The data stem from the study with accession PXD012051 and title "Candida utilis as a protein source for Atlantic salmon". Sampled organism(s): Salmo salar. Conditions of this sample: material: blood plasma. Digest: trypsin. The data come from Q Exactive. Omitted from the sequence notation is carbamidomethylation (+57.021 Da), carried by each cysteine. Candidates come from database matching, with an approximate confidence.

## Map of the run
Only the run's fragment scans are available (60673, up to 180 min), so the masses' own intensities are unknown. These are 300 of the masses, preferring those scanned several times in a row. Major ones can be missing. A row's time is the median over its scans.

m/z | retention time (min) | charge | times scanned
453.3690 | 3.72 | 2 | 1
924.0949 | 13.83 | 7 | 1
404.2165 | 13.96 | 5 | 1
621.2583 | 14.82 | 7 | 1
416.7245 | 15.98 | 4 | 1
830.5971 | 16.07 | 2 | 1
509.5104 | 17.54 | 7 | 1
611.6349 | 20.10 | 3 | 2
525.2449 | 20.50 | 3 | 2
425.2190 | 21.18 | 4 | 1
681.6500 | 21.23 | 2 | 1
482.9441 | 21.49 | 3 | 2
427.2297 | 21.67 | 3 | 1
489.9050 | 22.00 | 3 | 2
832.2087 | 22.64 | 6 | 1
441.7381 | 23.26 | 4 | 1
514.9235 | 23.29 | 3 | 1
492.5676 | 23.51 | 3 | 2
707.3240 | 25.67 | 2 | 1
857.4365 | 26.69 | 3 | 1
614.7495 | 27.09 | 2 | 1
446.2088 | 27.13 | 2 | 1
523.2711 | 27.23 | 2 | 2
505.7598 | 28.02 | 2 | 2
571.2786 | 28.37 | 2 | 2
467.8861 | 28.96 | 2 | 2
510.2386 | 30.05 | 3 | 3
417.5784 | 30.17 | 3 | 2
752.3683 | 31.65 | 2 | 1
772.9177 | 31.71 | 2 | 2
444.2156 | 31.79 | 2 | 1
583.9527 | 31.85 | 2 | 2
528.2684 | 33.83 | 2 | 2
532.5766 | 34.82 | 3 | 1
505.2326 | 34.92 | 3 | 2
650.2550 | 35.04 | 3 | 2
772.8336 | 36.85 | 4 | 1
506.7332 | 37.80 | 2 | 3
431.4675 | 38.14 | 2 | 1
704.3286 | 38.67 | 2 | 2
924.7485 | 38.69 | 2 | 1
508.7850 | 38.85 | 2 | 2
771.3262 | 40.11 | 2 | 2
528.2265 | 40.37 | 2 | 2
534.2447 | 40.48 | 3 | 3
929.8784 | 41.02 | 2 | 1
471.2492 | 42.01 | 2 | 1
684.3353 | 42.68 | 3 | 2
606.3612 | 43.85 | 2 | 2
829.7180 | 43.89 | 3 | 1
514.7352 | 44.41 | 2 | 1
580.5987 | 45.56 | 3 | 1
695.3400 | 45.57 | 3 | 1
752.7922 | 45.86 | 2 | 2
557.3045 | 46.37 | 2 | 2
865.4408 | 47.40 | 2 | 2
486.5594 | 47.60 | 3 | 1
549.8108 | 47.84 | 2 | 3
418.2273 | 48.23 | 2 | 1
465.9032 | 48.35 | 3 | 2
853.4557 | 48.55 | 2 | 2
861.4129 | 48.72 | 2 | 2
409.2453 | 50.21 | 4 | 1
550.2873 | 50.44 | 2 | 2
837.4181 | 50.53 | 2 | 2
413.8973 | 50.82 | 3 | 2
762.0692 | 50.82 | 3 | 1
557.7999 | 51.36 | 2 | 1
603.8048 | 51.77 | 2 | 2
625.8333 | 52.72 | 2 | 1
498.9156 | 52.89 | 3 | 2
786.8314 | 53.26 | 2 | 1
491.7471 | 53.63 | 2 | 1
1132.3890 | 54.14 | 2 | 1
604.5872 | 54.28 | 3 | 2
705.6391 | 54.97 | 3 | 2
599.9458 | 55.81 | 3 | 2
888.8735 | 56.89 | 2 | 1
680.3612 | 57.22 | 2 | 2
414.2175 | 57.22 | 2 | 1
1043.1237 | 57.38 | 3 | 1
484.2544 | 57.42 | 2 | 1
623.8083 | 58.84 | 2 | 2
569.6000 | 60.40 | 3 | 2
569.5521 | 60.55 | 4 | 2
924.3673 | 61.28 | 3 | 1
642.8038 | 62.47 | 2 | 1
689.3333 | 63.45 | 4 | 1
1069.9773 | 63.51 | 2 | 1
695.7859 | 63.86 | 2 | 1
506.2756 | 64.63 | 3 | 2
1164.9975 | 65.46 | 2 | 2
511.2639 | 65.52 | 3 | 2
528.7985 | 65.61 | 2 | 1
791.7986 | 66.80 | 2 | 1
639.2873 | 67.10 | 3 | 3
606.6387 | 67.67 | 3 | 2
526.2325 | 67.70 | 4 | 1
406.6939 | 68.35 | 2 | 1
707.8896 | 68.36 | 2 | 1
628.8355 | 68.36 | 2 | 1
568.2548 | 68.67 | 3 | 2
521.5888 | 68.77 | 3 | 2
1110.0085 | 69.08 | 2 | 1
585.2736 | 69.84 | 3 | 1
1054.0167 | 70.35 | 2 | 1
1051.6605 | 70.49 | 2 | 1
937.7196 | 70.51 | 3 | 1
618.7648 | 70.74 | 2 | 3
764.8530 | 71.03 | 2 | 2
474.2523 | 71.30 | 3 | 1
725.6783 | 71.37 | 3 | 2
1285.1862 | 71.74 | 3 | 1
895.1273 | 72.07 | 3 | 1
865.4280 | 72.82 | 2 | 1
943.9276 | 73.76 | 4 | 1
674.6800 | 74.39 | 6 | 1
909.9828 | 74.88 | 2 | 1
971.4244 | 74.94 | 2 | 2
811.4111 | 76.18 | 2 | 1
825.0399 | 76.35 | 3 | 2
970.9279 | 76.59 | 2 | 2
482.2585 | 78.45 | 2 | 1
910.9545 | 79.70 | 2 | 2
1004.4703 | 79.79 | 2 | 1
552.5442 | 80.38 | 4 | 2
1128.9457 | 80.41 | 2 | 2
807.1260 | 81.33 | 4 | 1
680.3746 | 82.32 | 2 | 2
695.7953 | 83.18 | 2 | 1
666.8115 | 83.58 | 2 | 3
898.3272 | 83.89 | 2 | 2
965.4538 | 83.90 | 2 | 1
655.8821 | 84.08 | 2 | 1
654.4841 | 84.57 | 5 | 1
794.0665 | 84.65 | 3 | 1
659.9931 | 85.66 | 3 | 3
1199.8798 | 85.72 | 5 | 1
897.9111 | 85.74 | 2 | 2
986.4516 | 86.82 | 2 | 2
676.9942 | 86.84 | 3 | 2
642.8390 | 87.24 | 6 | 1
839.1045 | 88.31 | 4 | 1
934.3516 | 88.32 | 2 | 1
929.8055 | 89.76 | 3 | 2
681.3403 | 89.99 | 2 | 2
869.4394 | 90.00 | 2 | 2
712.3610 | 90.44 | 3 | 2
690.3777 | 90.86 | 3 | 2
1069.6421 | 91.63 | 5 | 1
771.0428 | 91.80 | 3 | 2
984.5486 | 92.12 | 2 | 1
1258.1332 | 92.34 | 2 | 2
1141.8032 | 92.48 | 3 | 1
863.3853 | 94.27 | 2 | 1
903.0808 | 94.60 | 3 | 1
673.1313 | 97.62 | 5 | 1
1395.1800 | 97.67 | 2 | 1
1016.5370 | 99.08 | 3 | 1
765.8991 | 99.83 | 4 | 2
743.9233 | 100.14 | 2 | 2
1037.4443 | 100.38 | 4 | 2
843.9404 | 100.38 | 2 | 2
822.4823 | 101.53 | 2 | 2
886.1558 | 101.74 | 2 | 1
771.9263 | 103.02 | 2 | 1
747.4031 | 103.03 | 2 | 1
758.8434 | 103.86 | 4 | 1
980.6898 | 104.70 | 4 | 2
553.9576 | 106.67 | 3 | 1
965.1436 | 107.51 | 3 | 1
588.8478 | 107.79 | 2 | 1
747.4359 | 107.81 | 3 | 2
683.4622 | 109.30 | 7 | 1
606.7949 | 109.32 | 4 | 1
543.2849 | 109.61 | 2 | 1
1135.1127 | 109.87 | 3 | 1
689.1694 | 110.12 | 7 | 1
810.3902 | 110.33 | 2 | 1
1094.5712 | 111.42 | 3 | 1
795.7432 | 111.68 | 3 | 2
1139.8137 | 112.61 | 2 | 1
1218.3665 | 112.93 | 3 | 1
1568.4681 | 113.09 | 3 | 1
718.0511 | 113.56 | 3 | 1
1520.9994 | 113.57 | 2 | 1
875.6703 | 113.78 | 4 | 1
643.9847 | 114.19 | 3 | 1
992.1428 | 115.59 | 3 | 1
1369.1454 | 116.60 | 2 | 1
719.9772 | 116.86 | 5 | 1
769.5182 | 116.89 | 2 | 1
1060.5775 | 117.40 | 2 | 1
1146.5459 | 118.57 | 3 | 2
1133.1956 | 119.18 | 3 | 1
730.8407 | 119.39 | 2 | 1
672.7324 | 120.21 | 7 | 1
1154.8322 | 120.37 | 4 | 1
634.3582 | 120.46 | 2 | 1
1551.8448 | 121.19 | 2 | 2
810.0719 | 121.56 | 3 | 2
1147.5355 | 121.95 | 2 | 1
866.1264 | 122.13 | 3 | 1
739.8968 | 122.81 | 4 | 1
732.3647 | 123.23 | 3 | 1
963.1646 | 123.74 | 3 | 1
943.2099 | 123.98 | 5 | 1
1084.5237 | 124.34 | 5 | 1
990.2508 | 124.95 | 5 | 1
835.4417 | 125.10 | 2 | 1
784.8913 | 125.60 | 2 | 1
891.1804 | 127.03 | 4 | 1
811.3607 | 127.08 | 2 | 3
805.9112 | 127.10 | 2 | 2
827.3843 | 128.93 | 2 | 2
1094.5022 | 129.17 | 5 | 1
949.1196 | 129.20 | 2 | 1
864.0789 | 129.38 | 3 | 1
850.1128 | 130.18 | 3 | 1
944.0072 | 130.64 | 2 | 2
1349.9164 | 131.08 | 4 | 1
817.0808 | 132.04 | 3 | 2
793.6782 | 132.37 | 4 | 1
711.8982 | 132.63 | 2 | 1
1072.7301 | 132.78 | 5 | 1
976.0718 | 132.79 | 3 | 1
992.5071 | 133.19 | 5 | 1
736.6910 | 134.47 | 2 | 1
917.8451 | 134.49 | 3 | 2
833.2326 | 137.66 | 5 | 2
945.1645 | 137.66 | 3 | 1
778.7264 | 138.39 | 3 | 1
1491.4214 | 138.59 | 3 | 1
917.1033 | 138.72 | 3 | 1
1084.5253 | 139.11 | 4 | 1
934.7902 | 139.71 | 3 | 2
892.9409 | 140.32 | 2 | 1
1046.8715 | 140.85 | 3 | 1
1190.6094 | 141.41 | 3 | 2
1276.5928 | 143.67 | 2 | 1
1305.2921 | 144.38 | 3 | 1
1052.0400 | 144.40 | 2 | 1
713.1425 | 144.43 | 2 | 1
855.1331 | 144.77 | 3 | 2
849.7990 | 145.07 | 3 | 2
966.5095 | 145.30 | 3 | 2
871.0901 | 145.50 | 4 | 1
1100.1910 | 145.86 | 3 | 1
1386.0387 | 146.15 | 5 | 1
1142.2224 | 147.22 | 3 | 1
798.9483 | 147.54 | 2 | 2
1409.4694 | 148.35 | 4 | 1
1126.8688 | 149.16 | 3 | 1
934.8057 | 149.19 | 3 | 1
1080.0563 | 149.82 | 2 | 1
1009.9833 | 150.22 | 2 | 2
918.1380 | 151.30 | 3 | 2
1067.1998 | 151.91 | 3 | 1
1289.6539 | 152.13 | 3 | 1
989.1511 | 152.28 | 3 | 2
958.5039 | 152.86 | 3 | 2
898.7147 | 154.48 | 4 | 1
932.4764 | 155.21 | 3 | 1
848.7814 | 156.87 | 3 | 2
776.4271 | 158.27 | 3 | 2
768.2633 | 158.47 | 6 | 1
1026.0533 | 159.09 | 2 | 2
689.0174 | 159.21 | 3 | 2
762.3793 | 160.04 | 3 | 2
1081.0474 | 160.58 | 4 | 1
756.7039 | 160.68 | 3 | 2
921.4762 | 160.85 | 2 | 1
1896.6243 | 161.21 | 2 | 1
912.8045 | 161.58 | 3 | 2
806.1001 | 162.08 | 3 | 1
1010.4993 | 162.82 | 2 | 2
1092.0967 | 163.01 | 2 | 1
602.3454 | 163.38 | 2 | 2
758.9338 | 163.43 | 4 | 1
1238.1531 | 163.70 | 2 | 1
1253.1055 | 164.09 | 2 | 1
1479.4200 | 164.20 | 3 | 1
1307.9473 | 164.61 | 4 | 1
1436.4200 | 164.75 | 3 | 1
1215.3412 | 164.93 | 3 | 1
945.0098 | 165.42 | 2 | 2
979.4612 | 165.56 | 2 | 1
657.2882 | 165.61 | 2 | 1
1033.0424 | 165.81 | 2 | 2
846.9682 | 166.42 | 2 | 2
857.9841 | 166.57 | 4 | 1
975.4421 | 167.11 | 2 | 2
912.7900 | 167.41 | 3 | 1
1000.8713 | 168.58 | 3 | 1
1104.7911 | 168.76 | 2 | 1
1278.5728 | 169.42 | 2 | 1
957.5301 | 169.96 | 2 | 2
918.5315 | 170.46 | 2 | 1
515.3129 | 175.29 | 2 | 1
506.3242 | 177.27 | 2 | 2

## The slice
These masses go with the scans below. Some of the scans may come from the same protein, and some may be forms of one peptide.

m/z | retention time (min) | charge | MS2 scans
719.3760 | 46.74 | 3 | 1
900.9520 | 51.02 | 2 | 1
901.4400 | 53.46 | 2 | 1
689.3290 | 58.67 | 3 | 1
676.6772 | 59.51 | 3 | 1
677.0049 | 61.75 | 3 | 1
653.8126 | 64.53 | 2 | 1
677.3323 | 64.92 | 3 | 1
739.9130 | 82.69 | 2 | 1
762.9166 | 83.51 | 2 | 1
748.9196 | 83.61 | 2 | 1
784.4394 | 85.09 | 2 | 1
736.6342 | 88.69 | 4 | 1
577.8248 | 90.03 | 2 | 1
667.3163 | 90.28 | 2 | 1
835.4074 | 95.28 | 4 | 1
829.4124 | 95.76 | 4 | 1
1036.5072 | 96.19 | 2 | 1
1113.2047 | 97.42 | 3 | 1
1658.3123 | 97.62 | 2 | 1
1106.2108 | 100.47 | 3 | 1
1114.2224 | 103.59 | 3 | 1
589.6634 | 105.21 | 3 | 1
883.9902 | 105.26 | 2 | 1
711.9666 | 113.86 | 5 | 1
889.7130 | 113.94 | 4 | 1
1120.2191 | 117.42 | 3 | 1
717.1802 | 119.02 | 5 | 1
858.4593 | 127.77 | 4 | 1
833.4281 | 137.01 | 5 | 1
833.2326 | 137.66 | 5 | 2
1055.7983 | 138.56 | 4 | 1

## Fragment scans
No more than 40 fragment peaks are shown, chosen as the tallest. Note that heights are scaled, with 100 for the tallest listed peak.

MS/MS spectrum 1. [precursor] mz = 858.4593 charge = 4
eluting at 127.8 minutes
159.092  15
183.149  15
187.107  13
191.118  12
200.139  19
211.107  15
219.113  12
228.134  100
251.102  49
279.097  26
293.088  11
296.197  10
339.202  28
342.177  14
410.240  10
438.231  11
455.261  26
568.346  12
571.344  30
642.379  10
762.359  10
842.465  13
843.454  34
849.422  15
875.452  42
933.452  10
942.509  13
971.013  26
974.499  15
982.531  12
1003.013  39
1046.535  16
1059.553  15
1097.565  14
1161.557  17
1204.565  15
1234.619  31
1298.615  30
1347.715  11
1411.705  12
Annotation: 571.344 (y(5)) | 642.379 (y(6)) | 842.465 (y(8)) | 279.097 (b(2)) | 251.102 (a(2))
Putative peptide: DYIEELQGN[Deamidated]PKFLSAVKIGSGLVQEAAPLVDK isolated at M+1
Posterior probability: 0.35
Alternatives: DYIEELQ[Deamidated]GNPKFLSAVKIGSGLVQEAAPLVDK isolated at M+1 (0.10); DYIEELQGNPKFLSAVKIGSGLVQ[Deamidated]EAAPLVDK isolated at M+1 (0.05); DYIEELQGNPKFLSAVKIGSGLVQEAAPLVDK isolated at M+2 (0.05)
From: Apolipoprotein A-II (apoa2, A0A1S3N7Q2), if the peptide is right

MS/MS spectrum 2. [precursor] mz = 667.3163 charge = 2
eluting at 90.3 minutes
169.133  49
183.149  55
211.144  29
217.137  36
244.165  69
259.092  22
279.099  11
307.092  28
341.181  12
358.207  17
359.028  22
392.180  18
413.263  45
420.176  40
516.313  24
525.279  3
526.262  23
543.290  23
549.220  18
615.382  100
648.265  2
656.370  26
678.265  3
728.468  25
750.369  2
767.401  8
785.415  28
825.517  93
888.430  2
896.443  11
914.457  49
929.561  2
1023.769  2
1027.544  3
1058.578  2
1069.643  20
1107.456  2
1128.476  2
Annotation: 244.165 (y(2)) | 358.207 (y(3)) | 543.290 (y(5)) | 656.370 (y(6)) | 785.415 (y(7)) | 914.457 (y(8)) | 1027.544 (y(9)) | 307.092 (b(2)) | 420.176 (b(3)) | 549.220 (b(4)) | 678.265 (b(5)) | 341.181 (y(3)-NH3) | 526.262 (y(5)-NH3) | 767.401 (y(7)-H2O) | 896.443 (y(8)-H2O) | 279.099 (a(2)) | 392.180 (a(3)) | 259.092 (internal EE)
Putative peptide: [Formyl]-DYIEELQGNPK
Posterior probability: 0.90
Alternatives: none
From: Apolipoprotein A-II (apoa2, A0A1S3N7Q2)

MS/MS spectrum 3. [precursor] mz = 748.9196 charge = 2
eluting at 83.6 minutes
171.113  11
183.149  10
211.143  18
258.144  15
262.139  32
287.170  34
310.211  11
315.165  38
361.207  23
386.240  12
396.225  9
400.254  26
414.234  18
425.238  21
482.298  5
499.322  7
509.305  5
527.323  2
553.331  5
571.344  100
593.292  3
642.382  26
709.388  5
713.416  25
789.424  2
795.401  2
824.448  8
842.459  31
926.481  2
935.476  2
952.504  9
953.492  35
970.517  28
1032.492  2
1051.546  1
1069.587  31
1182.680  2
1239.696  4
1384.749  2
Annotation: 262.139 (y(2)) | 361.207 (y(3)) | 571.344 (y(5)) | 642.382 (y(6)) | 713.416 (y(7)) | 842.459 (y(8)) | 970.517 (y(9)) | 1069.587 (y(10)) | 1182.680 (y(11)) | 1239.696 (y(12)) | 171.113 (b(2)) | 258.144 (b(3)) | 315.165 (b(4)) | 527.323 (b(6)) | 553.331 (y(5)-H2O) | 824.448 (y(8)-H2O) | 952.504 (y(9)-H2O) | 953.492 (y(9)-NH3) | 509.305 (b(6)-H2O) | 287.170 (a(4)) | 499.322 (a(6)) | 183.149 (internal PL-CO) | 211.143 (internal PL) | 310.211 (internal PLV) | 425.238 (internal PLVD)
Putative peptide: IGSGLVQEAAPLVDK
Posterior probability: 0.99
Alternatives: none
From: Apolipoprotein A-II (apoa2, A0A1S3N7Q2)

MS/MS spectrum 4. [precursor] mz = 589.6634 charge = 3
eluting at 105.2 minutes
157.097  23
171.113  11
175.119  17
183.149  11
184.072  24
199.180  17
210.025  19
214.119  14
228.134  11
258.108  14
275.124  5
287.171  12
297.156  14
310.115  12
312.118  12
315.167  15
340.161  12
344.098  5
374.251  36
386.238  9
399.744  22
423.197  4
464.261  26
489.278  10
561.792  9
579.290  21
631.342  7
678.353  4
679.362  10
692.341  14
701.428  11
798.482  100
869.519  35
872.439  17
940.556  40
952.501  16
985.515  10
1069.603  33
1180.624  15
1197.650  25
Annotation: 175.119 (y(1)) | 374.251 (y(3)) | 489.278 (y(4)) | 701.428 (y(6)) | 798.482 (y(7)) | 399.744 (y(7)++) | 869.519 (y(8)) | 940.556 (y(9)) | 1069.603 (y(10)) | 1197.650 (y(11)) | 157.097 (b(1)) | 214.119 (b(2)) | 1180.624 (y(11)-NH3) | 340.161 (b(4)-H2O) | 171.113 (internal GL) | 228.134 (internal VQ) | 258.108 (internal QE) | 315.167 (internal DKA)
Putative peptide: [Carbamyl]-IGSGLVQEAAPLVDKAR
Posterior probability: 0.80
Alternatives: none
From: Apolipoprotein A-II (apoa2, A0A1S3N7Q2), if the peptide is right

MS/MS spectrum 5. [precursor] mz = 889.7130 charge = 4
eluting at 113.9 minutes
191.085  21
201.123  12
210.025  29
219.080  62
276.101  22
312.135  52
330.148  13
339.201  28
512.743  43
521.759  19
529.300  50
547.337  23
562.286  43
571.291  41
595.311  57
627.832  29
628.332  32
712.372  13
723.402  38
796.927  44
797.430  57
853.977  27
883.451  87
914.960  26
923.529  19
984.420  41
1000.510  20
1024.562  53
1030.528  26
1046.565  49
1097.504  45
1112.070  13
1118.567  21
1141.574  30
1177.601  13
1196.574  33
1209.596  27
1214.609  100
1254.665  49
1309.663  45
Annotation: 595.311 (y(5)) | 723.402 (y(6)) | 923.529 (y(8)) | 1024.562 (y(9)) | 219.080 (b(2)) | 276.101 (b(3)) | 191.085 (a(2))
Putative peptide: M[Oxidation]AGLGLYGHYVRPHVGTYLDEAITSIKGYLDK isolated at M+2
Posterior probability: 0.60
Alternatives: none
From: a variant or close relative of Apolipoprotein A-II (apoa2, A0A1S3N7Q2), if the peptide is right

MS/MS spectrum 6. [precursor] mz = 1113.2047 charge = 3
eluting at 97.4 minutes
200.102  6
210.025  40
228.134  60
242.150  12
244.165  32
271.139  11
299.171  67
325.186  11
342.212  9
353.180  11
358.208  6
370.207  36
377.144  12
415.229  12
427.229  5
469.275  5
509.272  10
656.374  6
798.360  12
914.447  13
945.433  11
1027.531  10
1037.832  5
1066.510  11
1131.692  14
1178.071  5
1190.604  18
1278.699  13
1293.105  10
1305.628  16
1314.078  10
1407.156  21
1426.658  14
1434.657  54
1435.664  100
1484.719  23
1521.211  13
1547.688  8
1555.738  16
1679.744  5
Annotation: 244.165 (y(2)) | 358.208 (y(3)) | 415.229 (y(4)) | 656.374 (y(6)) | 1027.531 (y(9)) | 1190.604 (y(10)) | 1305.628 (y(11)) | 1066.510 (y(20)++) | 1555.738 (y(30)++) | 228.134 (b(2)) | 299.171 (b(3)) | 370.207 (b(4)) | 469.275 (b(5)) | 1426.658 (y(27)-NH3++) | 353.180 (b(4)-NH3) | 509.272 (b(6)-NH3) | 342.212 (a(4)) | 200.102 (internal QA) | 242.150 (internal LQ) | 271.139 (internal QAA) | 325.186 (internal AVGP)
Putative peptide: VQAAVGPMTESLGEGQGQAAKDYIEELQGNPK, carrying a sodium ion in place of a proton (+21.982 Da) at an undetermined site
Posterior probability: 0.40
Alternatives: none
From: Apolipoprotein A-II (apoa2, A0A1S3N7Q2), if the peptide is right

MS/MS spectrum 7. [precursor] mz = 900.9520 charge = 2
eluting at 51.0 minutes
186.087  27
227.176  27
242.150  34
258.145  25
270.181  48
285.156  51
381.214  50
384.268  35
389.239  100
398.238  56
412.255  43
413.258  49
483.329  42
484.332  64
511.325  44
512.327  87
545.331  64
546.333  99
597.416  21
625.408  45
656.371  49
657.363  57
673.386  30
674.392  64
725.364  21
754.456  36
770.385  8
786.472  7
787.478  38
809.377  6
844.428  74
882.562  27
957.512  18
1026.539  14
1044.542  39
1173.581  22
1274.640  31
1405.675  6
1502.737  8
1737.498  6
Annotation: 844.428 (y(9)) | 957.512 (y(10)) | 1044.542 (y(11)) | 1173.581 (y(12)) | 1274.640 (y(13)) | 1405.675 (y(14)) | 1502.737 (y(15)) | 242.150 (b(3)) | 770.385 (y(8)-NH3) | 1026.539 (y(11)-H2O)
Putative peptide: AAVGPMTESLGQGQGQAAK
Posterior probability: 0.90
Alternatives: none
From: a variant or close relative of Apolipoprotein A-II (apoa2, A0A1S3N7Q2)

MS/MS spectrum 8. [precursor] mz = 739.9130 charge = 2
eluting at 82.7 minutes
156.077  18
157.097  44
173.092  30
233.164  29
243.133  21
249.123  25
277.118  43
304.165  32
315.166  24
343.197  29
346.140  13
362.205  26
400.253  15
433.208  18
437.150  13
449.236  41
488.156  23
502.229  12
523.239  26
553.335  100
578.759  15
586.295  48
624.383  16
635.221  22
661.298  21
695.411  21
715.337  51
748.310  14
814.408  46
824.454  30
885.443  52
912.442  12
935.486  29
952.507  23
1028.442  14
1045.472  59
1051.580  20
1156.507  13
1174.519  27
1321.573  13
Against scan 3, this peptide measures about 18.01 Da lighter. The peaks in common include scan 3's b(4). Moved by the same mass: scan 3's y(3) to 343.197, y(5) to 553.335, y(7) to 695.411, y(8) to 824.454, y(9) to 952.507.
Annotation: 343.197 (y(3)) | 553.335 (y(5)) | 695.411 (y(7)) | 824.454 (y(8)) | 952.507 (y(9)) | 1051.580 (y(10)) | 315.166 (b(4)) | 935.486 (y(9)-NH3)
Putative peptide: IGSGLVQEAAPLVD[Dehydrated]K
Posterior probability: 0.85
Alternatives: none
From: Apolipoprotein A-II (apoa2, A0A1S3N7Q2)

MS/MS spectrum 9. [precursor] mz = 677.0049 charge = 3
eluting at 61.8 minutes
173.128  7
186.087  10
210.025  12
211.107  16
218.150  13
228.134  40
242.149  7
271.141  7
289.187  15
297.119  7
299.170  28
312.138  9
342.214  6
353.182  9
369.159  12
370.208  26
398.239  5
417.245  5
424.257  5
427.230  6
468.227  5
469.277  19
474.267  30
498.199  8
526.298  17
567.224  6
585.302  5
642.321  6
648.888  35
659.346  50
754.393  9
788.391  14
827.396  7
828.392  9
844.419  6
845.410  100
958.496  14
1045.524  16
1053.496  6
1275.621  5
Annotation: 218.150 (y(2)) | 289.187 (y(3)) | 417.245 (y(4)) | 474.267 (y(5)) | 659.346 (y(7)) | 788.391 (y(8)) | 845.410 (y(9)) | 958.496 (y(10)) | 1045.524 (y(11)) | 1275.621 (y(13)) | 228.134 (b(2)) | 299.170 (b(3)) | 370.208 (b(4)) | 469.277 (b(5)) | 526.298 (b(6)) | 754.393 (b(8)) | 585.302 (y(6)-NH3) | 642.321 (y(7)-NH3) | 827.396 (y(9)-H2O) | 211.107 (b(2)-NH3) | 353.182 (b(4)-NH3) | 1053.496 (b(11)-H2O) | 342.214 (a(4)) | 186.087 (internal GQ) | 242.149 (internal AAV) | 271.141 (internal QAA)
Putative peptide: VQAAVGPMTESLGEGQGQAAK
Posterior probability: 0.99
Alternatives: none
From: Apolipoprotein A-II (apoa2, A0A1S3N7Q2)

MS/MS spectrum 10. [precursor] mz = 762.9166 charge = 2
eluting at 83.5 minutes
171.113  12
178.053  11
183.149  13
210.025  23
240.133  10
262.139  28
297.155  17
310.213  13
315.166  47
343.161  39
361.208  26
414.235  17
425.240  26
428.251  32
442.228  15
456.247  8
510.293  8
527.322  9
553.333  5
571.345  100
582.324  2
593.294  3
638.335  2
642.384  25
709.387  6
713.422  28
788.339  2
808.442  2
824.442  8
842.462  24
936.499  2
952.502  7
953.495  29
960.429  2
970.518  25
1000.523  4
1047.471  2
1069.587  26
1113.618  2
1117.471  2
Annotation: 262.139 (y(2)) | 361.208 (y(3)) | 571.345 (y(5)) | 642.384 (y(6)) | 713.422 (y(7)) | 842.462 (y(8)) | 970.518 (y(9)) | 1069.587 (y(10)) | 343.161 (b(4)) | 456.247 (b(5)) | 553.333 (y(5)-H2O) | 952.502 (y(9)-H2O) | 953.495 (y(9)-NH3) | 171.113 (a(2)) | 315.166 (a(4)) | 428.251 (a(5)) | 240.133 (internal AAP) | 310.213 (internal PLV) | 425.240 (internal PLVD)
Putative peptide: [Formyl]-IGSGLVQEAAPLVDK
Posterior probability: 0.15
Alternatives: IGS[Formyl]GLVQEAAPLVDK (0.10)
From: Apolipoprotein A-II (apoa2, A0A1S3N7Q2), if the peptide is right

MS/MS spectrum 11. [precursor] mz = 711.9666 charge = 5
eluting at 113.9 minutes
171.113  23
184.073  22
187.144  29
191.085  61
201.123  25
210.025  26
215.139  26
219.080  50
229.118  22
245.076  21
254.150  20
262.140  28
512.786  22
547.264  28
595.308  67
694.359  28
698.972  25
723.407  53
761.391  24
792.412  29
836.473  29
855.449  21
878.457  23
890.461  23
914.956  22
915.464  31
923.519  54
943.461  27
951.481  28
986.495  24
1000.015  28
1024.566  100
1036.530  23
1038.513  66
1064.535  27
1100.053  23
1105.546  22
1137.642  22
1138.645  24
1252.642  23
Annotation: 262.140 (y(2)) | 595.308 (y(5)) | 723.407 (y(6)) | 923.519 (y(8)) | 1024.566 (y(9)) | 512.786 (y(9)++) | 1137.642 (y(10)) | 219.080 (b(2)) | 1100.053 (b(20)-H2O++) | 191.085 (a(2)) | 171.113 (internal GL) | 187.144 (internal IT-CO) | 201.123 (internal SI) | 215.139 (internal IT) | 229.118 (internal LD) | 245.076 (internal DE) | 1138.645 (y(10) 13C)
Putative peptide: M[Oxidation]AGLGLYGHYVRPHVGTYLDEAITSIKGYLDK isolated at M+2
Posterior probability: 0.85
Alternatives: none
From: a variant or close relative of Apolipoprotein A-II (apoa2, A0A1S3N7Q2)

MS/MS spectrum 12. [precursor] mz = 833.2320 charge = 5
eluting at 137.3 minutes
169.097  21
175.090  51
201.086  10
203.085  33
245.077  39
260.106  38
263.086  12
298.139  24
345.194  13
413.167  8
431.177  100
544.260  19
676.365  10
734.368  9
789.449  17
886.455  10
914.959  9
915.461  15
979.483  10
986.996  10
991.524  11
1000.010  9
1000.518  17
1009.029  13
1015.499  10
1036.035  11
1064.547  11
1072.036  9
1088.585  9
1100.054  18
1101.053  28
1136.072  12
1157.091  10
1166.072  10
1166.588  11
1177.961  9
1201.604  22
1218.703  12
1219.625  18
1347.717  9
Annotation: 263.086 (y(2)) | 431.177 (y(4)) | 544.260 (y(5)) | 886.455 (y(8)) | 1219.625 (y(11)) | 1347.717 (y(12)) | 203.085 (b(2)) | 260.106 (b(3)) | 986.996 (b(18)++) | 1101.053 (b(20)++) | 734.368 (b(20)+++) | 245.077 (y(2)-H2O) | 413.167 (y(4)-H2O) | 1201.604 (y(11)-H2O) | 175.090 (a(2)) | 169.097 (internal PA) | 201.086 (internal EA) | 298.139 (internal PAE)
Putative peptide: MAGLGLYGHYVRPHVGTYLDEAITSIKGYLDKVLPAED
Posterior probability: 0.90
Alternatives: none
From: a variant or close relative of Apolipoprotein A-II (apoa2, A0A1S3N7Q2)

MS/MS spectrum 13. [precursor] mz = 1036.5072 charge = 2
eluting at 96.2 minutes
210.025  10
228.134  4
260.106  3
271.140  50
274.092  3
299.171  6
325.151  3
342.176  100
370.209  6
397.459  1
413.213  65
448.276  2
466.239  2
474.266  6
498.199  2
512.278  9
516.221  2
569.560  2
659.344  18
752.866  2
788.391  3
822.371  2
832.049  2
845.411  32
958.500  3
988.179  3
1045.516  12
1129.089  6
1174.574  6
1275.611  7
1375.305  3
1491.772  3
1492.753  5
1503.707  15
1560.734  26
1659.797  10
Relative to scan 9, this peptide measures about 43.01 Da heavier. The peaks in common include that scan's y(5), y(7), y(8), y(9), y(10), y(11) and y(13). Moved by the same mass: that scan's b(2) to 271.140, b(3) to 342.176, b(4) to 413.213, b(5) to 512.278.
Annotation: 474.266 (y(5)) | 659.344 (y(7)) | 788.391 (y(8)) | 845.411 (y(9)) | 958.500 (y(10)) | 1045.516 (y(11)) | 1174.574 (y(12)) | 1275.611 (y(13)) | 1503.707 (y(15)) | 1560.734 (y(16)) | 1659.797 (y(17)) | 271.140 (b(2)) | 342.176 (b(3)) | 413.213 (b(4)) | 512.278 (b(5)) | 325.151 (b(3)-NH3) | 228.134 (internal AVG) | 299.171 (internal AAVG) | 370.209 (internal QAAV)
Putative peptide: [Carbamyl]-VQAAVGPMTESLGEGQGQAAK
Posterior probability: 0.90
Alternatives: none
From: Apolipoprotein A-II (apoa2, A0A1S3N7Q2)

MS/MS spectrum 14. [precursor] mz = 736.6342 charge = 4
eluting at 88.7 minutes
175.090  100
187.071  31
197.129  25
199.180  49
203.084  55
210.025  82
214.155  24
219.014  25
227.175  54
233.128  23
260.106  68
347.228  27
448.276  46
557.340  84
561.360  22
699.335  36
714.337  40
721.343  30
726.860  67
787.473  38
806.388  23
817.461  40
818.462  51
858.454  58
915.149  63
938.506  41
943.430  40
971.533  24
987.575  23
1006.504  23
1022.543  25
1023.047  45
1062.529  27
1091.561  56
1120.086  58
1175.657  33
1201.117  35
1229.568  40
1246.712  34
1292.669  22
Annotation: 347.228 (y(3)) | 448.276 (y(4)) | 561.360 (y(5)) | 858.454 (y(8)) | 971.533 (y(9)) | 1292.669 (y(12)) | 1022.543 (y(18)++) | 1201.117 (y(21)++) | 203.084 (b(2)) | 260.106 (b(3)) | 175.090 (a(2)) | 1023.047 (y(18)++ 13C)
Putative peptide: MAGLGLYGHYVRPHVGTYLD[Dehydrated]EAITSIK
Posterior probability: 0.30
Alternatives: MAGLGLYGHYVRPHVGTYLDE[Dehydrated]AITSIK (0.10)
From: Apolipoprotein A-II (apoa2, A0A1S3N7Q2), if the peptide is right

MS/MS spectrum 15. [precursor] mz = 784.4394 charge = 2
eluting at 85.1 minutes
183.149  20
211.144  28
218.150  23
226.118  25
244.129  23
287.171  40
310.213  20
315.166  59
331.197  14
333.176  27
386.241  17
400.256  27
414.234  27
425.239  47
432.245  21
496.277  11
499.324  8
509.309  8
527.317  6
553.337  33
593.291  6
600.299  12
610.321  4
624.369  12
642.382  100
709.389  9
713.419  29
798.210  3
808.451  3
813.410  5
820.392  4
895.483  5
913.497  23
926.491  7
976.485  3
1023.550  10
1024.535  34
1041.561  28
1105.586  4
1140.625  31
Relative to scan 3, this peptide measures about 71.04 Da heavier. The peaks in common include scan 3's b(4) and b(6). Shifted by that mass: scan 3's y(2) to 333.176 (y(3) here), y(3) to 432.245 (y(4) here), y(5) to 642.382 (y(6) here), y(6) to 713.419 (y(7) here), y(8) to 913.497 (y(9) here).
Annotation: 218.150 (y(2)) | 333.176 (y(3)) | 432.245 (y(4)) | 642.382 (y(6)) | 713.419 (y(7)) | 913.497 (y(9)) | 1041.561 (y(10)) | 1140.625 (y(11)) | 315.166 (b(4)) | 527.317 (b(6)) | 926.491 (b(10)) | 1023.550 (b(11)) | 414.234 (y(4)-H2O) | 624.369 (y(6)-H2O) | 895.483 (y(9)-H2O) | 1024.535 (y(10)-NH3) | 509.309 (b(6)-H2O) | 287.171 (a(4)) | 499.324 (a(6)) | 183.149 (internal PL-CO) | 211.144 (internal PL) | 244.129 (internal DK) | 310.213 (internal PLV) | 425.239 (internal PLVD) | 553.337 (internal PLVDK)
Putative peptide: IGSGLVQEAAPLVDKA
Posterior probability: 0.99
Alternatives: none
From: Apolipoprotein A-II (apoa2, A0A1S3N7Q2)

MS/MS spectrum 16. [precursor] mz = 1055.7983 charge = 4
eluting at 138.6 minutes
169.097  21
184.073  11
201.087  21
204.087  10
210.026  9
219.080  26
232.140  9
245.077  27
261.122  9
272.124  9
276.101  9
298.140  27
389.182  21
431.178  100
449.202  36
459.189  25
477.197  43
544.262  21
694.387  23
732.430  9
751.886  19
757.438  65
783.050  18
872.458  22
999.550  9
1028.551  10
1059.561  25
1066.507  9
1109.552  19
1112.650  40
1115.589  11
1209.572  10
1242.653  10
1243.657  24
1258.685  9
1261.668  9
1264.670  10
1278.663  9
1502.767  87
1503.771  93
Annotation: 431.178 (y(4)) | 544.262 (y(5)) | 1261.668 (y(11)) | 219.080 (b(2)) | 276.101 (b(3)) | 389.182 (b(4)) | 245.077 (y(2)-H2O) | 1243.657 (y(11)-H2O) | 298.140 (internal PAE)
Putative peptide: M[Oxidation]AGLGLYGHYVRPHVGTYLDEAITSIKVYLDKVLPAED
Posterior probability: 0.60
Alternatives: none
From: Apolipoprotein A-II (apoa2, A0A1S3N7Q2), if the peptide is right

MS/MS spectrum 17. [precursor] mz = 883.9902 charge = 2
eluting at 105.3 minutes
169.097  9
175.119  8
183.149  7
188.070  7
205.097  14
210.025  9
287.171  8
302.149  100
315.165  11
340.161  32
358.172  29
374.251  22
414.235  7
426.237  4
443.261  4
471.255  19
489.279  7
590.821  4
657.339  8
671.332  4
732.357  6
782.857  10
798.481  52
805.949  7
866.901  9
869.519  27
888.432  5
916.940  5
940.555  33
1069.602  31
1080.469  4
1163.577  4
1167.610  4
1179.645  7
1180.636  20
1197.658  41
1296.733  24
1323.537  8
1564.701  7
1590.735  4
Annotation: 175.119 (y(1)) | 374.251 (y(3)) | 489.279 (y(4)) | 798.481 (y(7)) | 869.519 (y(8)) | 940.555 (y(9)) | 1069.602 (y(10)) | 1197.658 (y(11)) | 1296.733 (y(12)) | 805.949 (y(16)++) | 358.172 (b(4)) | 471.255 (b(5)) | 1179.645 (b(12)) | 1180.636 (y(11)-NH3) | 590.821 (y(11)-NH3++) | 340.161 (b(4)-H2O) | 443.261 (a(5)) | 169.097 (internal AP) | 315.165 (internal DKA) | 414.235 (internal VDKA)
Putative peptide: [Carbamyl]-IGSGLVQEAAPLVDKAR
Posterior probability: 0.85
Alternatives: none
From: Apolipoprotein A-II (apoa2, A0A1S3N7Q2)

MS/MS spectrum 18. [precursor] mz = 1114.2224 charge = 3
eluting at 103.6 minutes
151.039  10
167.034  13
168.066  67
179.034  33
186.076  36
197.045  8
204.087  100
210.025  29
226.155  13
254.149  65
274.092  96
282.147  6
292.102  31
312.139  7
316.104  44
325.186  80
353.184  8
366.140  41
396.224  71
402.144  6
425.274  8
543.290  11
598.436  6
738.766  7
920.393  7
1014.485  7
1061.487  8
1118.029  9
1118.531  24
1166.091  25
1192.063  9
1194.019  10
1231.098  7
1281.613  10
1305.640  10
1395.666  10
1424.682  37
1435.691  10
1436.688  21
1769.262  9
Annotation: 543.290 (y(5)) | 1305.640 (y(11)) | 1166.091 (y(22)++) | 254.149 (b(2)) | 325.186 (b(3)) | 396.224 (b(4)) | 1395.666 (b(14)) | 1435.691 (b(15)-NH3) | 226.155 (a(2))
Putative peptide: [Delta:H(2)C(2)]-VQAAVGPMTESLGQGQGQAAKDYIEELQGNPK
Posterior probability: 0.40
Alternatives: none
From: a variant or close relative of Apolipoprotein A-II (apoa2, A0A1S3N7Q2), if the peptide is right

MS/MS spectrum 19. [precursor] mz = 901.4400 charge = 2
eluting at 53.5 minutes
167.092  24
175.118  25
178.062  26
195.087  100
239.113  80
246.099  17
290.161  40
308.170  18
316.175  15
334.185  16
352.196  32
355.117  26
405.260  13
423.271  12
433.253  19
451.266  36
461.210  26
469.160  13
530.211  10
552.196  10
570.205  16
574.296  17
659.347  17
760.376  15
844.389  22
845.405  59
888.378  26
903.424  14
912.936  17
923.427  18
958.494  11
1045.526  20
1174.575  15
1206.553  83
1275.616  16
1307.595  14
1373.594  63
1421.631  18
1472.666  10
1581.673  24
Against scan 9, the neutral mass is about 227.13 Da lighter. Shared peaks include scan 9's y(7), y(9), y(10), y(11) and y(13).
Annotation: 659.347 (y(7)) | 845.405 (y(9)) | 958.494 (y(10)) | 1045.526 (y(11)) | 1174.575 (y(12)) | 1275.616 (y(13)) | 844.389 (b(9))
Putative peptide: AAVGPMTESLGEGQGQAAK
Posterior probability: 0.90
Alternatives: none
From: Apolipoprotein A-II (apoa2, A0A1S3N7Q2)

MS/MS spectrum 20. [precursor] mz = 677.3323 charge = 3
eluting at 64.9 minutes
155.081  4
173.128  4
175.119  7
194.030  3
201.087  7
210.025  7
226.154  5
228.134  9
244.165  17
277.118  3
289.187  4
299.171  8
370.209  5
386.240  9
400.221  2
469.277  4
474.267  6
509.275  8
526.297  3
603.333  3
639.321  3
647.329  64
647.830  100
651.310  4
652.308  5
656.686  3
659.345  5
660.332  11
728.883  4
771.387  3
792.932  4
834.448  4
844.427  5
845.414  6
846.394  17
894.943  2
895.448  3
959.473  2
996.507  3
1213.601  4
Compared with scan 9, the neutral mass is about 0.98 Da heavier. Recurring here: scan 9's b(2), b(3), b(4), b(5), b(6), y(3) and y(5). Moved by the same mass: scan 9's y(7) to 660.332, y(9) to 846.394, y(10) to 959.473.
Annotation: 289.187 (y(3)) | 474.267 (y(5)) | 660.332 (y(7)) | 846.394 (y(9)) | 959.473 (y(10)) | 228.134 (b(2)) | 299.171 (b(3)) | 370.209 (b(4)) | 469.277 (b(5)) | 526.297 (b(6)) | 400.221 (y(4)-NH3) | 509.275 (b(6)-NH3)
Putative peptide: VQAAVGPMTESLGEGQ[Deamidated]GQAAK
Posterior probability: 0.90
Alternatives: none
From: Apolipoprotein A-II (apoa2, A0A1S3N7Q2)

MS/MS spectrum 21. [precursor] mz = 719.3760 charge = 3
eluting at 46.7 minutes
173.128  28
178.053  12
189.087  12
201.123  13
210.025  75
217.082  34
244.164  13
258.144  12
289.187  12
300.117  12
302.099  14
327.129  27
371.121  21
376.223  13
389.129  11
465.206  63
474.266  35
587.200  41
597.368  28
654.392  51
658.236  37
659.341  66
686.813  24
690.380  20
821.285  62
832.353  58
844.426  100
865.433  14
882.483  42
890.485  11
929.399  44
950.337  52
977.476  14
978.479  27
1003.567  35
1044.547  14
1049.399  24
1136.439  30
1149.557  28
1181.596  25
Compared with scan 7, this peptide measures about 355.22 Da heavier. Recurring here: scan 7's y(9) and y(11). Moved by the same mass: scan 7's b(3) to 597.368 (b(6) here).
Annotation: 289.187 (y(3)) | 474.266 (y(5)) | 659.341 (y(7)) | 844.426 (y(9)) | 1044.547 (y(11)) | 865.433 (y(18)++) | 597.368 (b(6)) | 654.392 (b(7)) | 376.223 (b(8)++) | 882.483 (b(9)) | 201.123 (y(2)-NH3) | 1181.596 (b(12)-H2O) | 258.144 (internal SLG)
Putative peptide: KVQAAVGPMTESLGQGQGQAAK
Posterior probability: 0.90
Alternatives: none
From: a variant or close relative of Apolipoprotein A-II (apoa2, A0A1S3N7Q2)

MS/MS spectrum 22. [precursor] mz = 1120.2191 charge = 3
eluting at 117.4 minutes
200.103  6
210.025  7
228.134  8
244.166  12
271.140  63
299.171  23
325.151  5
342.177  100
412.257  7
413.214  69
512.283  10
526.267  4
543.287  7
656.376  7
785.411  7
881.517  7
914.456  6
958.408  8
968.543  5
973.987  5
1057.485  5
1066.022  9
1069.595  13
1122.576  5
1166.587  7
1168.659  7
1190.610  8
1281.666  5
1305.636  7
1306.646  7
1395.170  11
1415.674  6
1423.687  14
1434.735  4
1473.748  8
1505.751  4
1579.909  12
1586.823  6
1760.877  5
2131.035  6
Annotation: 244.166 (y(2)) | 543.287 (y(5)) | 656.376 (y(6)) | 785.411 (y(7)) | 914.456 (y(8)) | 1190.610 (y(10)) | 1305.636 (y(11)) | 1760.877 (y(16)) | 1166.587 (y(22)++) | 271.140 (b(2)) | 342.177 (b(3)) | 413.214 (b(4)) | 512.283 (b(5)) | 526.267 (y(5)-NH3) | 1415.674 (y(27)-NH3++) | 325.151 (b(3)-NH3) | 200.103 (internal QA) | 228.134 (internal AVG) | 299.171 (internal LQG) | 1306.646 (y(11) 13C)
Putative peptide: [Carbamyl]-VQAAVGPMTESLGEGQGQAAKDYIEELQGNPK
Posterior probability: 0.40
Alternatives: none
From: Apolipoprotein A-II (apoa2, A0A1S3N7Q2), if the peptide is right

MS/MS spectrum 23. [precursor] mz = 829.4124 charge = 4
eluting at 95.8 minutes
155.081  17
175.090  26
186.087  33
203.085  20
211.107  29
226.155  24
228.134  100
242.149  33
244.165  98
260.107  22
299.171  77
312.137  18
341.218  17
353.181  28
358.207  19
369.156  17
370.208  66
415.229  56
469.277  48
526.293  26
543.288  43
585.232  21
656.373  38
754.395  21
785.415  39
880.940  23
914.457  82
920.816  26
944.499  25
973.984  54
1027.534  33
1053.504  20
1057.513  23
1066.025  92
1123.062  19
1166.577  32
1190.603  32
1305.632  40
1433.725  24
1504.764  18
Relative to scan 2, the neutral mass is about 1981.00 Da heavier. The peaks in common include scan 2's y(2), y(3), y(5), y(6), y(7), y(8) and y(9).
Annotation: 244.165 (y(2)) | 358.207 (y(3)) | 415.229 (y(4)) | 543.288 (y(5)) | 656.373 (y(6)) | 785.415 (y(7)) | 914.457 (y(8)) | 1027.534 (y(9)) | 1190.603 (y(10)) | 1305.632 (y(11)) | 1433.725 (y(12)) | 1504.764 (y(13)) | 880.940 (y(16)++) | 1066.025 (y(20)++) | 228.134 (b(2)) | 299.171 (b(3)) | 370.208 (b(4)) | 469.277 (b(5)) | 526.293 (b(6)) | 754.395 (b(8)) | 226.155 (y(2)-H2O) | 1057.513 (y(20)-NH3++) | 211.107 (b(2)-NH3) | 353.181 (b(4)-NH3) | 1053.504 (b(11)-H2O) | 1166.577 (b(12)-H2O) | 155.081 (internal GP) | 186.087 (internal GQ) | 242.149 (internal LQ)
Putative peptide: VQAAVGPMTESLGQGQGQAAKDYIEELQGNPK
Posterior probability: 0.99
Alternatives: none
From: a variant or close relative of Apolipoprotein A-II (apoa2, A0A1S3N7Q2)

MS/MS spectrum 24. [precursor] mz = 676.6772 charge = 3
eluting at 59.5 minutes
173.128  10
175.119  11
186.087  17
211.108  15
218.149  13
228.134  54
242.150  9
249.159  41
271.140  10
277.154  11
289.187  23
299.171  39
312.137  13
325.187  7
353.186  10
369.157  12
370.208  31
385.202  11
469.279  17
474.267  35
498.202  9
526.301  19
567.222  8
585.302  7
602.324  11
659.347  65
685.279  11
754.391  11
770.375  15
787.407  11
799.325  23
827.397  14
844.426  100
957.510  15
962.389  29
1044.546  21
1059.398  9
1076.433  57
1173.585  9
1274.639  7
Relative to scan 21, the neutral mass is about 128.10 Da lighter. The peaks in common include that scan's y(3), y(5), y(7), y(9) and y(11). Moved by the same mass: scan 21's b(6) to 469.279 (b(5) here), b(7) to 526.301 (b(6) here), b(9) to 754.391 (b(8) here).
Annotation: 218.149 (y(2)) | 289.187 (y(3)) | 474.267 (y(5)) | 602.324 (y(6)) | 659.347 (y(7)) | 787.407 (y(8)) | 844.426 (y(9)) | 957.510 (y(10)) | 1044.546 (y(11)) | 1173.585 (y(12)) | 1274.639 (y(13)) | 228.134 (b(2)) | 299.171 (b(3)) | 370.208 (b(4)) | 469.279 (b(5)) | 526.301 (b(6)) | 754.391 (b(8)) | 585.302 (y(6)-NH3) | 770.375 (y(8)-NH3) | 827.397 (y(9)-NH3) | 211.108 (b(2)-NH3) | 353.186 (b(4)-NH3) | 186.087 (internal GQ) | 242.150 (internal AAV) | 271.140 (internal QAA) | 325.187 (internal AVGP)
Putative peptide: VQAAVGPMTESLGQGQGQAAK
Posterior probability: 0.99
Alternatives: none
From: a variant or close relative of Apolipoprotein A-II (apoa2, A0A1S3N7Q2)

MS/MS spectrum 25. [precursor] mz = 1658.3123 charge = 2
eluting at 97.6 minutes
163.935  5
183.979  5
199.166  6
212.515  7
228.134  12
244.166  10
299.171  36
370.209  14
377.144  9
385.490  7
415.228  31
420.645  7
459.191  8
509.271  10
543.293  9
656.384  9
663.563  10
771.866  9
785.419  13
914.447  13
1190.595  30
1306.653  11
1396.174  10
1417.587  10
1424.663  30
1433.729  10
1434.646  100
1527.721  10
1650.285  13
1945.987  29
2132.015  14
Relative to scan 9, this peptide measures about 1286.62 Da heavier. Shared peaks include that scan's b(2), b(3) and b(4). Shifted by that mass: that scan's y(7) to 1945.987 (y(18) here), y(9) to 2132.015 (y(20) here).
Annotation: 244.166 (y(2)) | 415.228 (y(4)) | 543.293 (y(5)) | 656.384 (y(6)) | 785.419 (y(7)) | 914.447 (y(8)) | 1190.595 (y(10)) | 1433.729 (y(12)) | 1945.987 (y(18)) | 2132.015 (y(20)) | 228.134 (b(2)) | 299.171 (b(3)) | 370.209 (b(4)) | 509.271 (b(6)-NH3) | 1527.721 (b(30)-H2O++) | 459.191 (internal PMTE)
Putative peptide: VQAAVGPMTESLGEGQGQAAKDYIEELQGNPK
Posterior probability: 0.90
Alternatives: none
From: Apolipoprotein A-II (apoa2, A0A1S3N7Q2)

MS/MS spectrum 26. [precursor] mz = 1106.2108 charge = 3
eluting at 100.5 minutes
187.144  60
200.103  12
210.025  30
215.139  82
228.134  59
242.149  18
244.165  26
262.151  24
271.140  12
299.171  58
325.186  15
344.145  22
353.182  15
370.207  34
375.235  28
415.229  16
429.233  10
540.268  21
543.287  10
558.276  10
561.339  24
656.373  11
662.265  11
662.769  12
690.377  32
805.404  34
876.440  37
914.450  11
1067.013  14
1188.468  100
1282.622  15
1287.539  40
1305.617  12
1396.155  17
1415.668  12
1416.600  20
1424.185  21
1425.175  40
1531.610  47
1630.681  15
Annotation: 244.165 (y(2)) | 415.229 (y(4)) | 543.287 (y(5)) | 656.373 (y(6)) | 914.450 (y(8)) | 1305.617 (y(11)) | 1424.185 (y(27)++) | 228.134 (b(2)) | 299.171 (b(3)) | 370.207 (b(4)) | 1415.668 (y(27)-NH3++) | 353.182 (b(4)-NH3) | 242.149 (internal AAV) | 271.140 (internal QAA) | 325.186 (internal AVGP)
Putative peptide: VQAAVGPMTESLGEGQGQAAKDYIEELQGNPK isolated at M+1
Posterior probability: 0.65
Alternatives: VQAAVGPMTESLGEGQGQ[Deamidated]AAKDYIEELQGNPK (0.10); VQAAVGPMTESLGEGQ[Deamidated]GQAAKDYIEELQGNPK (0.10)
From: Apolipoprotein A-II (apoa2, A0A1S3N7Q2)

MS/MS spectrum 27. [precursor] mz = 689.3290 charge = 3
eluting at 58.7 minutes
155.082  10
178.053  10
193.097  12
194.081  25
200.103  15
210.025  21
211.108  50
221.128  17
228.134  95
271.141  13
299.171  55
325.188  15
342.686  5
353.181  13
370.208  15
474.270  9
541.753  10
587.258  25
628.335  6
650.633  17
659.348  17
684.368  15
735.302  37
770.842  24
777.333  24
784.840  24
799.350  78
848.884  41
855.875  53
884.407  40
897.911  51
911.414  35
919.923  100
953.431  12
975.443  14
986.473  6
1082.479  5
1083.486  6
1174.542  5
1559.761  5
Annotation: -
Putative peptide: not identified

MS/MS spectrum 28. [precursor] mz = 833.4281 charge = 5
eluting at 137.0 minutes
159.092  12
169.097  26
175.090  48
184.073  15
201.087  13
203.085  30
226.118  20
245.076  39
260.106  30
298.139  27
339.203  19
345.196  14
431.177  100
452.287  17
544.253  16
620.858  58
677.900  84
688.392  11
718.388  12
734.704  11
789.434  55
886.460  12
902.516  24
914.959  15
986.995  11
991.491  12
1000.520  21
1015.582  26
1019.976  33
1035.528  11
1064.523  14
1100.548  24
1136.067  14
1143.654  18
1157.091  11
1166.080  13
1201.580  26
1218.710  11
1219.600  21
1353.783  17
Annotation: -
Putative peptide: no peptide assigned

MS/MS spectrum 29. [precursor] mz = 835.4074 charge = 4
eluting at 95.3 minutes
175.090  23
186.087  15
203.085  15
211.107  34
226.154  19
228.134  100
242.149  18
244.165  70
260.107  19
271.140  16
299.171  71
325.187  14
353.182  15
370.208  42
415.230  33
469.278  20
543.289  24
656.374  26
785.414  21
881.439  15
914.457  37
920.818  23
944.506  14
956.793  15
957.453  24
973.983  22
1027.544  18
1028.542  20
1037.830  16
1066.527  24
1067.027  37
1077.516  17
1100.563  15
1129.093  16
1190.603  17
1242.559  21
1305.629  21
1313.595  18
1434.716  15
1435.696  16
Annotation: 244.165 (y(2)) | 415.230 (y(4)) | 543.289 (y(5)) | 656.374 (y(6)) | 785.414 (y(7)) | 914.457 (y(8)) | 1027.544 (y(9)) | 1190.603 (y(10)) | 1305.629 (y(11)) | 957.453 (y(27)+++) | 1037.830 (y(30)+++) | 228.134 (b(2)) | 299.171 (b(3)) | 370.208 (b(4)) | 469.278 (b(5)) | 226.154 (y(2)-H2O) | 211.107 (b(2)-NH3) | 353.182 (b(4)-NH3) | 186.087 (internal GQ) | 242.149 (internal LQ) | 271.140 (internal QAA) | 325.187 (internal AVGP) | 1028.542 (y(9) 13C)
Putative peptide: VQAAVGPMTESLGQGQGQAAKDYIEELQGNPK, carrying an aluminium ion in place of three protons (+23.958 Da) at an undetermined site
Posterior probability: 0.40
Alternatives: none
From: a variant or close relative of Apolipoprotein A-II (apoa2, A0A1S3N7Q2), if the peptide is right

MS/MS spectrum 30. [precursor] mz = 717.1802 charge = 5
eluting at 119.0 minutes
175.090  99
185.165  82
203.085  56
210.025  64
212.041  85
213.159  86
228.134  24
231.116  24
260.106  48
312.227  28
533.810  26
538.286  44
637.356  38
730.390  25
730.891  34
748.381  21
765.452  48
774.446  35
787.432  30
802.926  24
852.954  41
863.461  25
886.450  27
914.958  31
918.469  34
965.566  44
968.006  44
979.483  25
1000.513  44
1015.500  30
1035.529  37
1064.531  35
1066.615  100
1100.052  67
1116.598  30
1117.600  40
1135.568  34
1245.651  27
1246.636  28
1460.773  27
Annotation: 538.286 (y(4)) | 637.356 (y(5)) | 765.452 (y(6)) | 965.566 (y(8)) | 1066.615 (y(9)) | 533.810 (y(9)++) | 203.085 (b(2)) | 260.106 (b(3)) | 175.090 (a(2)) | 228.134 (internal GLG)
Putative peptide: MAGLGLYGHYVRPHVGTYLDEAITSIKVYLDK isolated at M+2
Posterior probability: 0.60
Alternatives: none
From: Apolipoprotein A-II (apoa2, A0A1S3N7Q2), if the peptide is right

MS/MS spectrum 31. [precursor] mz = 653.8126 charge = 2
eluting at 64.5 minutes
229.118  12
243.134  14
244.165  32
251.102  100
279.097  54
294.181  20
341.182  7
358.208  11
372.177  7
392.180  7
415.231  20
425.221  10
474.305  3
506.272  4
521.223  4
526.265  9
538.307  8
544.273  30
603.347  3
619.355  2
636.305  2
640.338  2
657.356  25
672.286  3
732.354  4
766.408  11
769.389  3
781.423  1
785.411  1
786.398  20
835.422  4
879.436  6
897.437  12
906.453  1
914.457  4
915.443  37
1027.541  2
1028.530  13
Compared with scan 23, this peptide measures about 2008.01 Da lighter. Shared peaks include scan 23's y(2), y(3) and y(4).
Annotation: 244.165 (y(2)) | 358.208 (y(3)) | 415.231 (y(4)) | 544.273 (y(5)) | 657.356 (y(6)) | 786.398 (y(7)) | 915.443 (y(8)) | 1028.530 (y(9)) | 279.097 (b(2)) | 392.180 (b(3)) | 521.223 (b(4)) | 341.182 (y(3)-NH3) | 897.437 (y(8)-H2O) | 251.102 (a(2)) | 243.134 (internal IE) | 372.177 (internal IEE)
Putative peptide: DYIEELQ[Deamidated]GNPK
Posterior probability: 0.99
Alternatives: none
From: Apolipoprotein A-II (apoa2, A0A1S3N7Q2)

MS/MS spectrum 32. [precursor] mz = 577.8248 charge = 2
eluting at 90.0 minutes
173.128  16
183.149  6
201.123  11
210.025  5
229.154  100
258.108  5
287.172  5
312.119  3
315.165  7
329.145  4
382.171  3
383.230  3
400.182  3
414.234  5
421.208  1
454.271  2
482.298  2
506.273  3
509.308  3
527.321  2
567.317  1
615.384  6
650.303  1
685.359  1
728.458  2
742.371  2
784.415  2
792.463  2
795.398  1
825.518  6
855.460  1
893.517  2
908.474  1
Against scan 3, this peptide measures about 342.19 Da lighter. Shared peaks include that scan's b(4) and b(6). Moved by the same mass: scan 3's y(5) to 229.154 (y(2) here).
Annotation: 229.154 (y(2)) | 315.165 (b(4)) | 527.321 (b(6)) | 784.415 (b(8)) | 855.460 (b(9)) | 509.308 (b(6)-H2O) | 908.474 (b(10)-H2O) | 287.172 (a(4)) | 258.108 (internal QE) | 329.145 (internal QEA) | 400.182 (internal QEAA)
Putative peptide: IGSGLVQEAAPL
Posterior probability: 0.85
Alternatives: none
From: Apolipoprotein A-II (apoa2, A0A1S3N7Q2)

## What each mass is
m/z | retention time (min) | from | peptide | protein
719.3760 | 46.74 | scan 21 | KVQAAVGPMTESLGQGQGQAAK | a variant or close relative of apoa2
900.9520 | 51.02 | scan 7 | AAVGPMTESLGQGQGQAAK | a variant or close relative of apoa2
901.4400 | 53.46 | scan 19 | AAVGPMTESLGEGQGQAAK | apoa2
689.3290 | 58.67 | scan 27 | unassigned | -
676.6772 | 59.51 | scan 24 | VQAAVGPMTESLGQGQGQAAK | a variant or close relative of apoa2
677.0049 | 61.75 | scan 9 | VQAAVGPMTESLGEGQGQAAK | apoa2
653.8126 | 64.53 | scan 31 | DYIEELQ[Deamidated]GNPK | apoa2
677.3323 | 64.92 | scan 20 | VQAAVGPMTESLGEGQ[Deamidated]GQAAK | apoa2
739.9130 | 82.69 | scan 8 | IGSGLVQEAAPLVD[Dehydrated]K | apoa2
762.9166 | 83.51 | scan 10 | [Formyl]-IGSGLVQEAAPLVDK (only a guess) | apoa2, if the peptide is right
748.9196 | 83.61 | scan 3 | IGSGLVQEAAPLVDK | apoa2
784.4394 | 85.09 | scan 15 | IGSGLVQEAAPLVDKA | apoa2
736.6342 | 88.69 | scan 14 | MAGLGLYGHYVRPHVGTYLD[Dehydrated]EAITSIK (only a guess) | apoa2, if the peptide is right
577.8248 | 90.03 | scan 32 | IGSGLVQEAAPL | apoa2
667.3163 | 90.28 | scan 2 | [Formyl]-DYIEELQGNPK | apoa2
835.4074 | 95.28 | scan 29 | VQAAVGPMTESLGQGQGQAAKDYIEELQGNPK plus an aluminium ion in place of three protons (+23.958 Da), site not determined (only a guess) | a variant or close relative of apoa2, if the peptide is right
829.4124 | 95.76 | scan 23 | VQAAVGPMTESLGQGQGQAAKDYIEELQGNPK | a variant or close relative of apoa2
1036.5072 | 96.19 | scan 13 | [Carbamyl]-VQAAVGPMTESLGEGQGQAAK | apoa2
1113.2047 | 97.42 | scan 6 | VQAAVGPMTESLGEGQGQAAKDYIEELQGNPK with a sodium ion in place of a proton (+21.982 Da); the site is not settled (only a guess) | apoa2, if the peptide is right
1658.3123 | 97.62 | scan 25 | VQAAVGPMTESLGEGQGQAAKDYIEELQGNPK | apoa2
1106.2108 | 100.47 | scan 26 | VQAAVGPMTESLGEGQGQAAKDYIEELQGNPK isolated at M+1 (modification uncertain) | apoa2
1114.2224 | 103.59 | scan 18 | [Delta:H(2)C(2)]-VQAAVGPMTESLGQGQGQAAKDYIEELQGNPK (only a guess) | a variant or close relative of apoa2, if the peptide is right
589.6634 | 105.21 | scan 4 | [Carbamyl]-IGSGLVQEAAPLVDKAR (uncertain) | apoa2, if the peptide is right
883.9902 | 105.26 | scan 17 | [Carbamyl]-IGSGLVQEAAPLVDKAR | apoa2
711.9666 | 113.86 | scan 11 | M[Oxidation]AGLGLYGHYVRPHVGTYLDEAITSIKGYLDK isolated at M+2 | a variant or close relative of apoa2
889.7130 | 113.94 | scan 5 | M[Oxidation]AGLGLYGHYVRPHVGTYLDEAITSIKGYLDK isolated at M+2 (uncertain) | a variant or close relative of apoa2, if the peptide is right
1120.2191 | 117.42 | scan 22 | [Carbamyl]-VQAAVGPMTESLGEGQGQAAKDYIEELQGNPK (only a guess) | apoa2, if the peptide is right
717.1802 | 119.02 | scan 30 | MAGLGLYGHYVRPHVGTYLDEAITSIKVYLDK isolated at M+2 (uncertain) | apoa2, if the peptide is right
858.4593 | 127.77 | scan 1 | DYIEELQGN[Deamidated]PKFLSAVKIGSGLVQEAAPLVDK isolated at M+1 (only a guess) | apoa2, if the peptide is right
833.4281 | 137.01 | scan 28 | unassigned | -
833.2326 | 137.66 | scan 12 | MAGLGLYGHYVRPHVGTYLDEAITSIKGYLDKVLPAED | a variant or close relative of apoa2
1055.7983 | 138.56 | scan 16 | M[Oxidation]AGLGLYGHYVRPHVGTYLDEAITSIKVYLDKVLPAED (uncertain) | apoa2, if the peptide is right

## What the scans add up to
- Scans 2, 3, 7, 8, 9, 11, 12, 13, 15, 17, 19, 20, 21, 23, 24, 25, 26, 31 and 32: 14 peptides of Apolipoprotein A-II (apoa2, A0A1S3N7Q2) or of its close relatives. Scans 1, 4, 5, 6, 10, 14, 16, 18, 22, 29 and 30 may belong here too.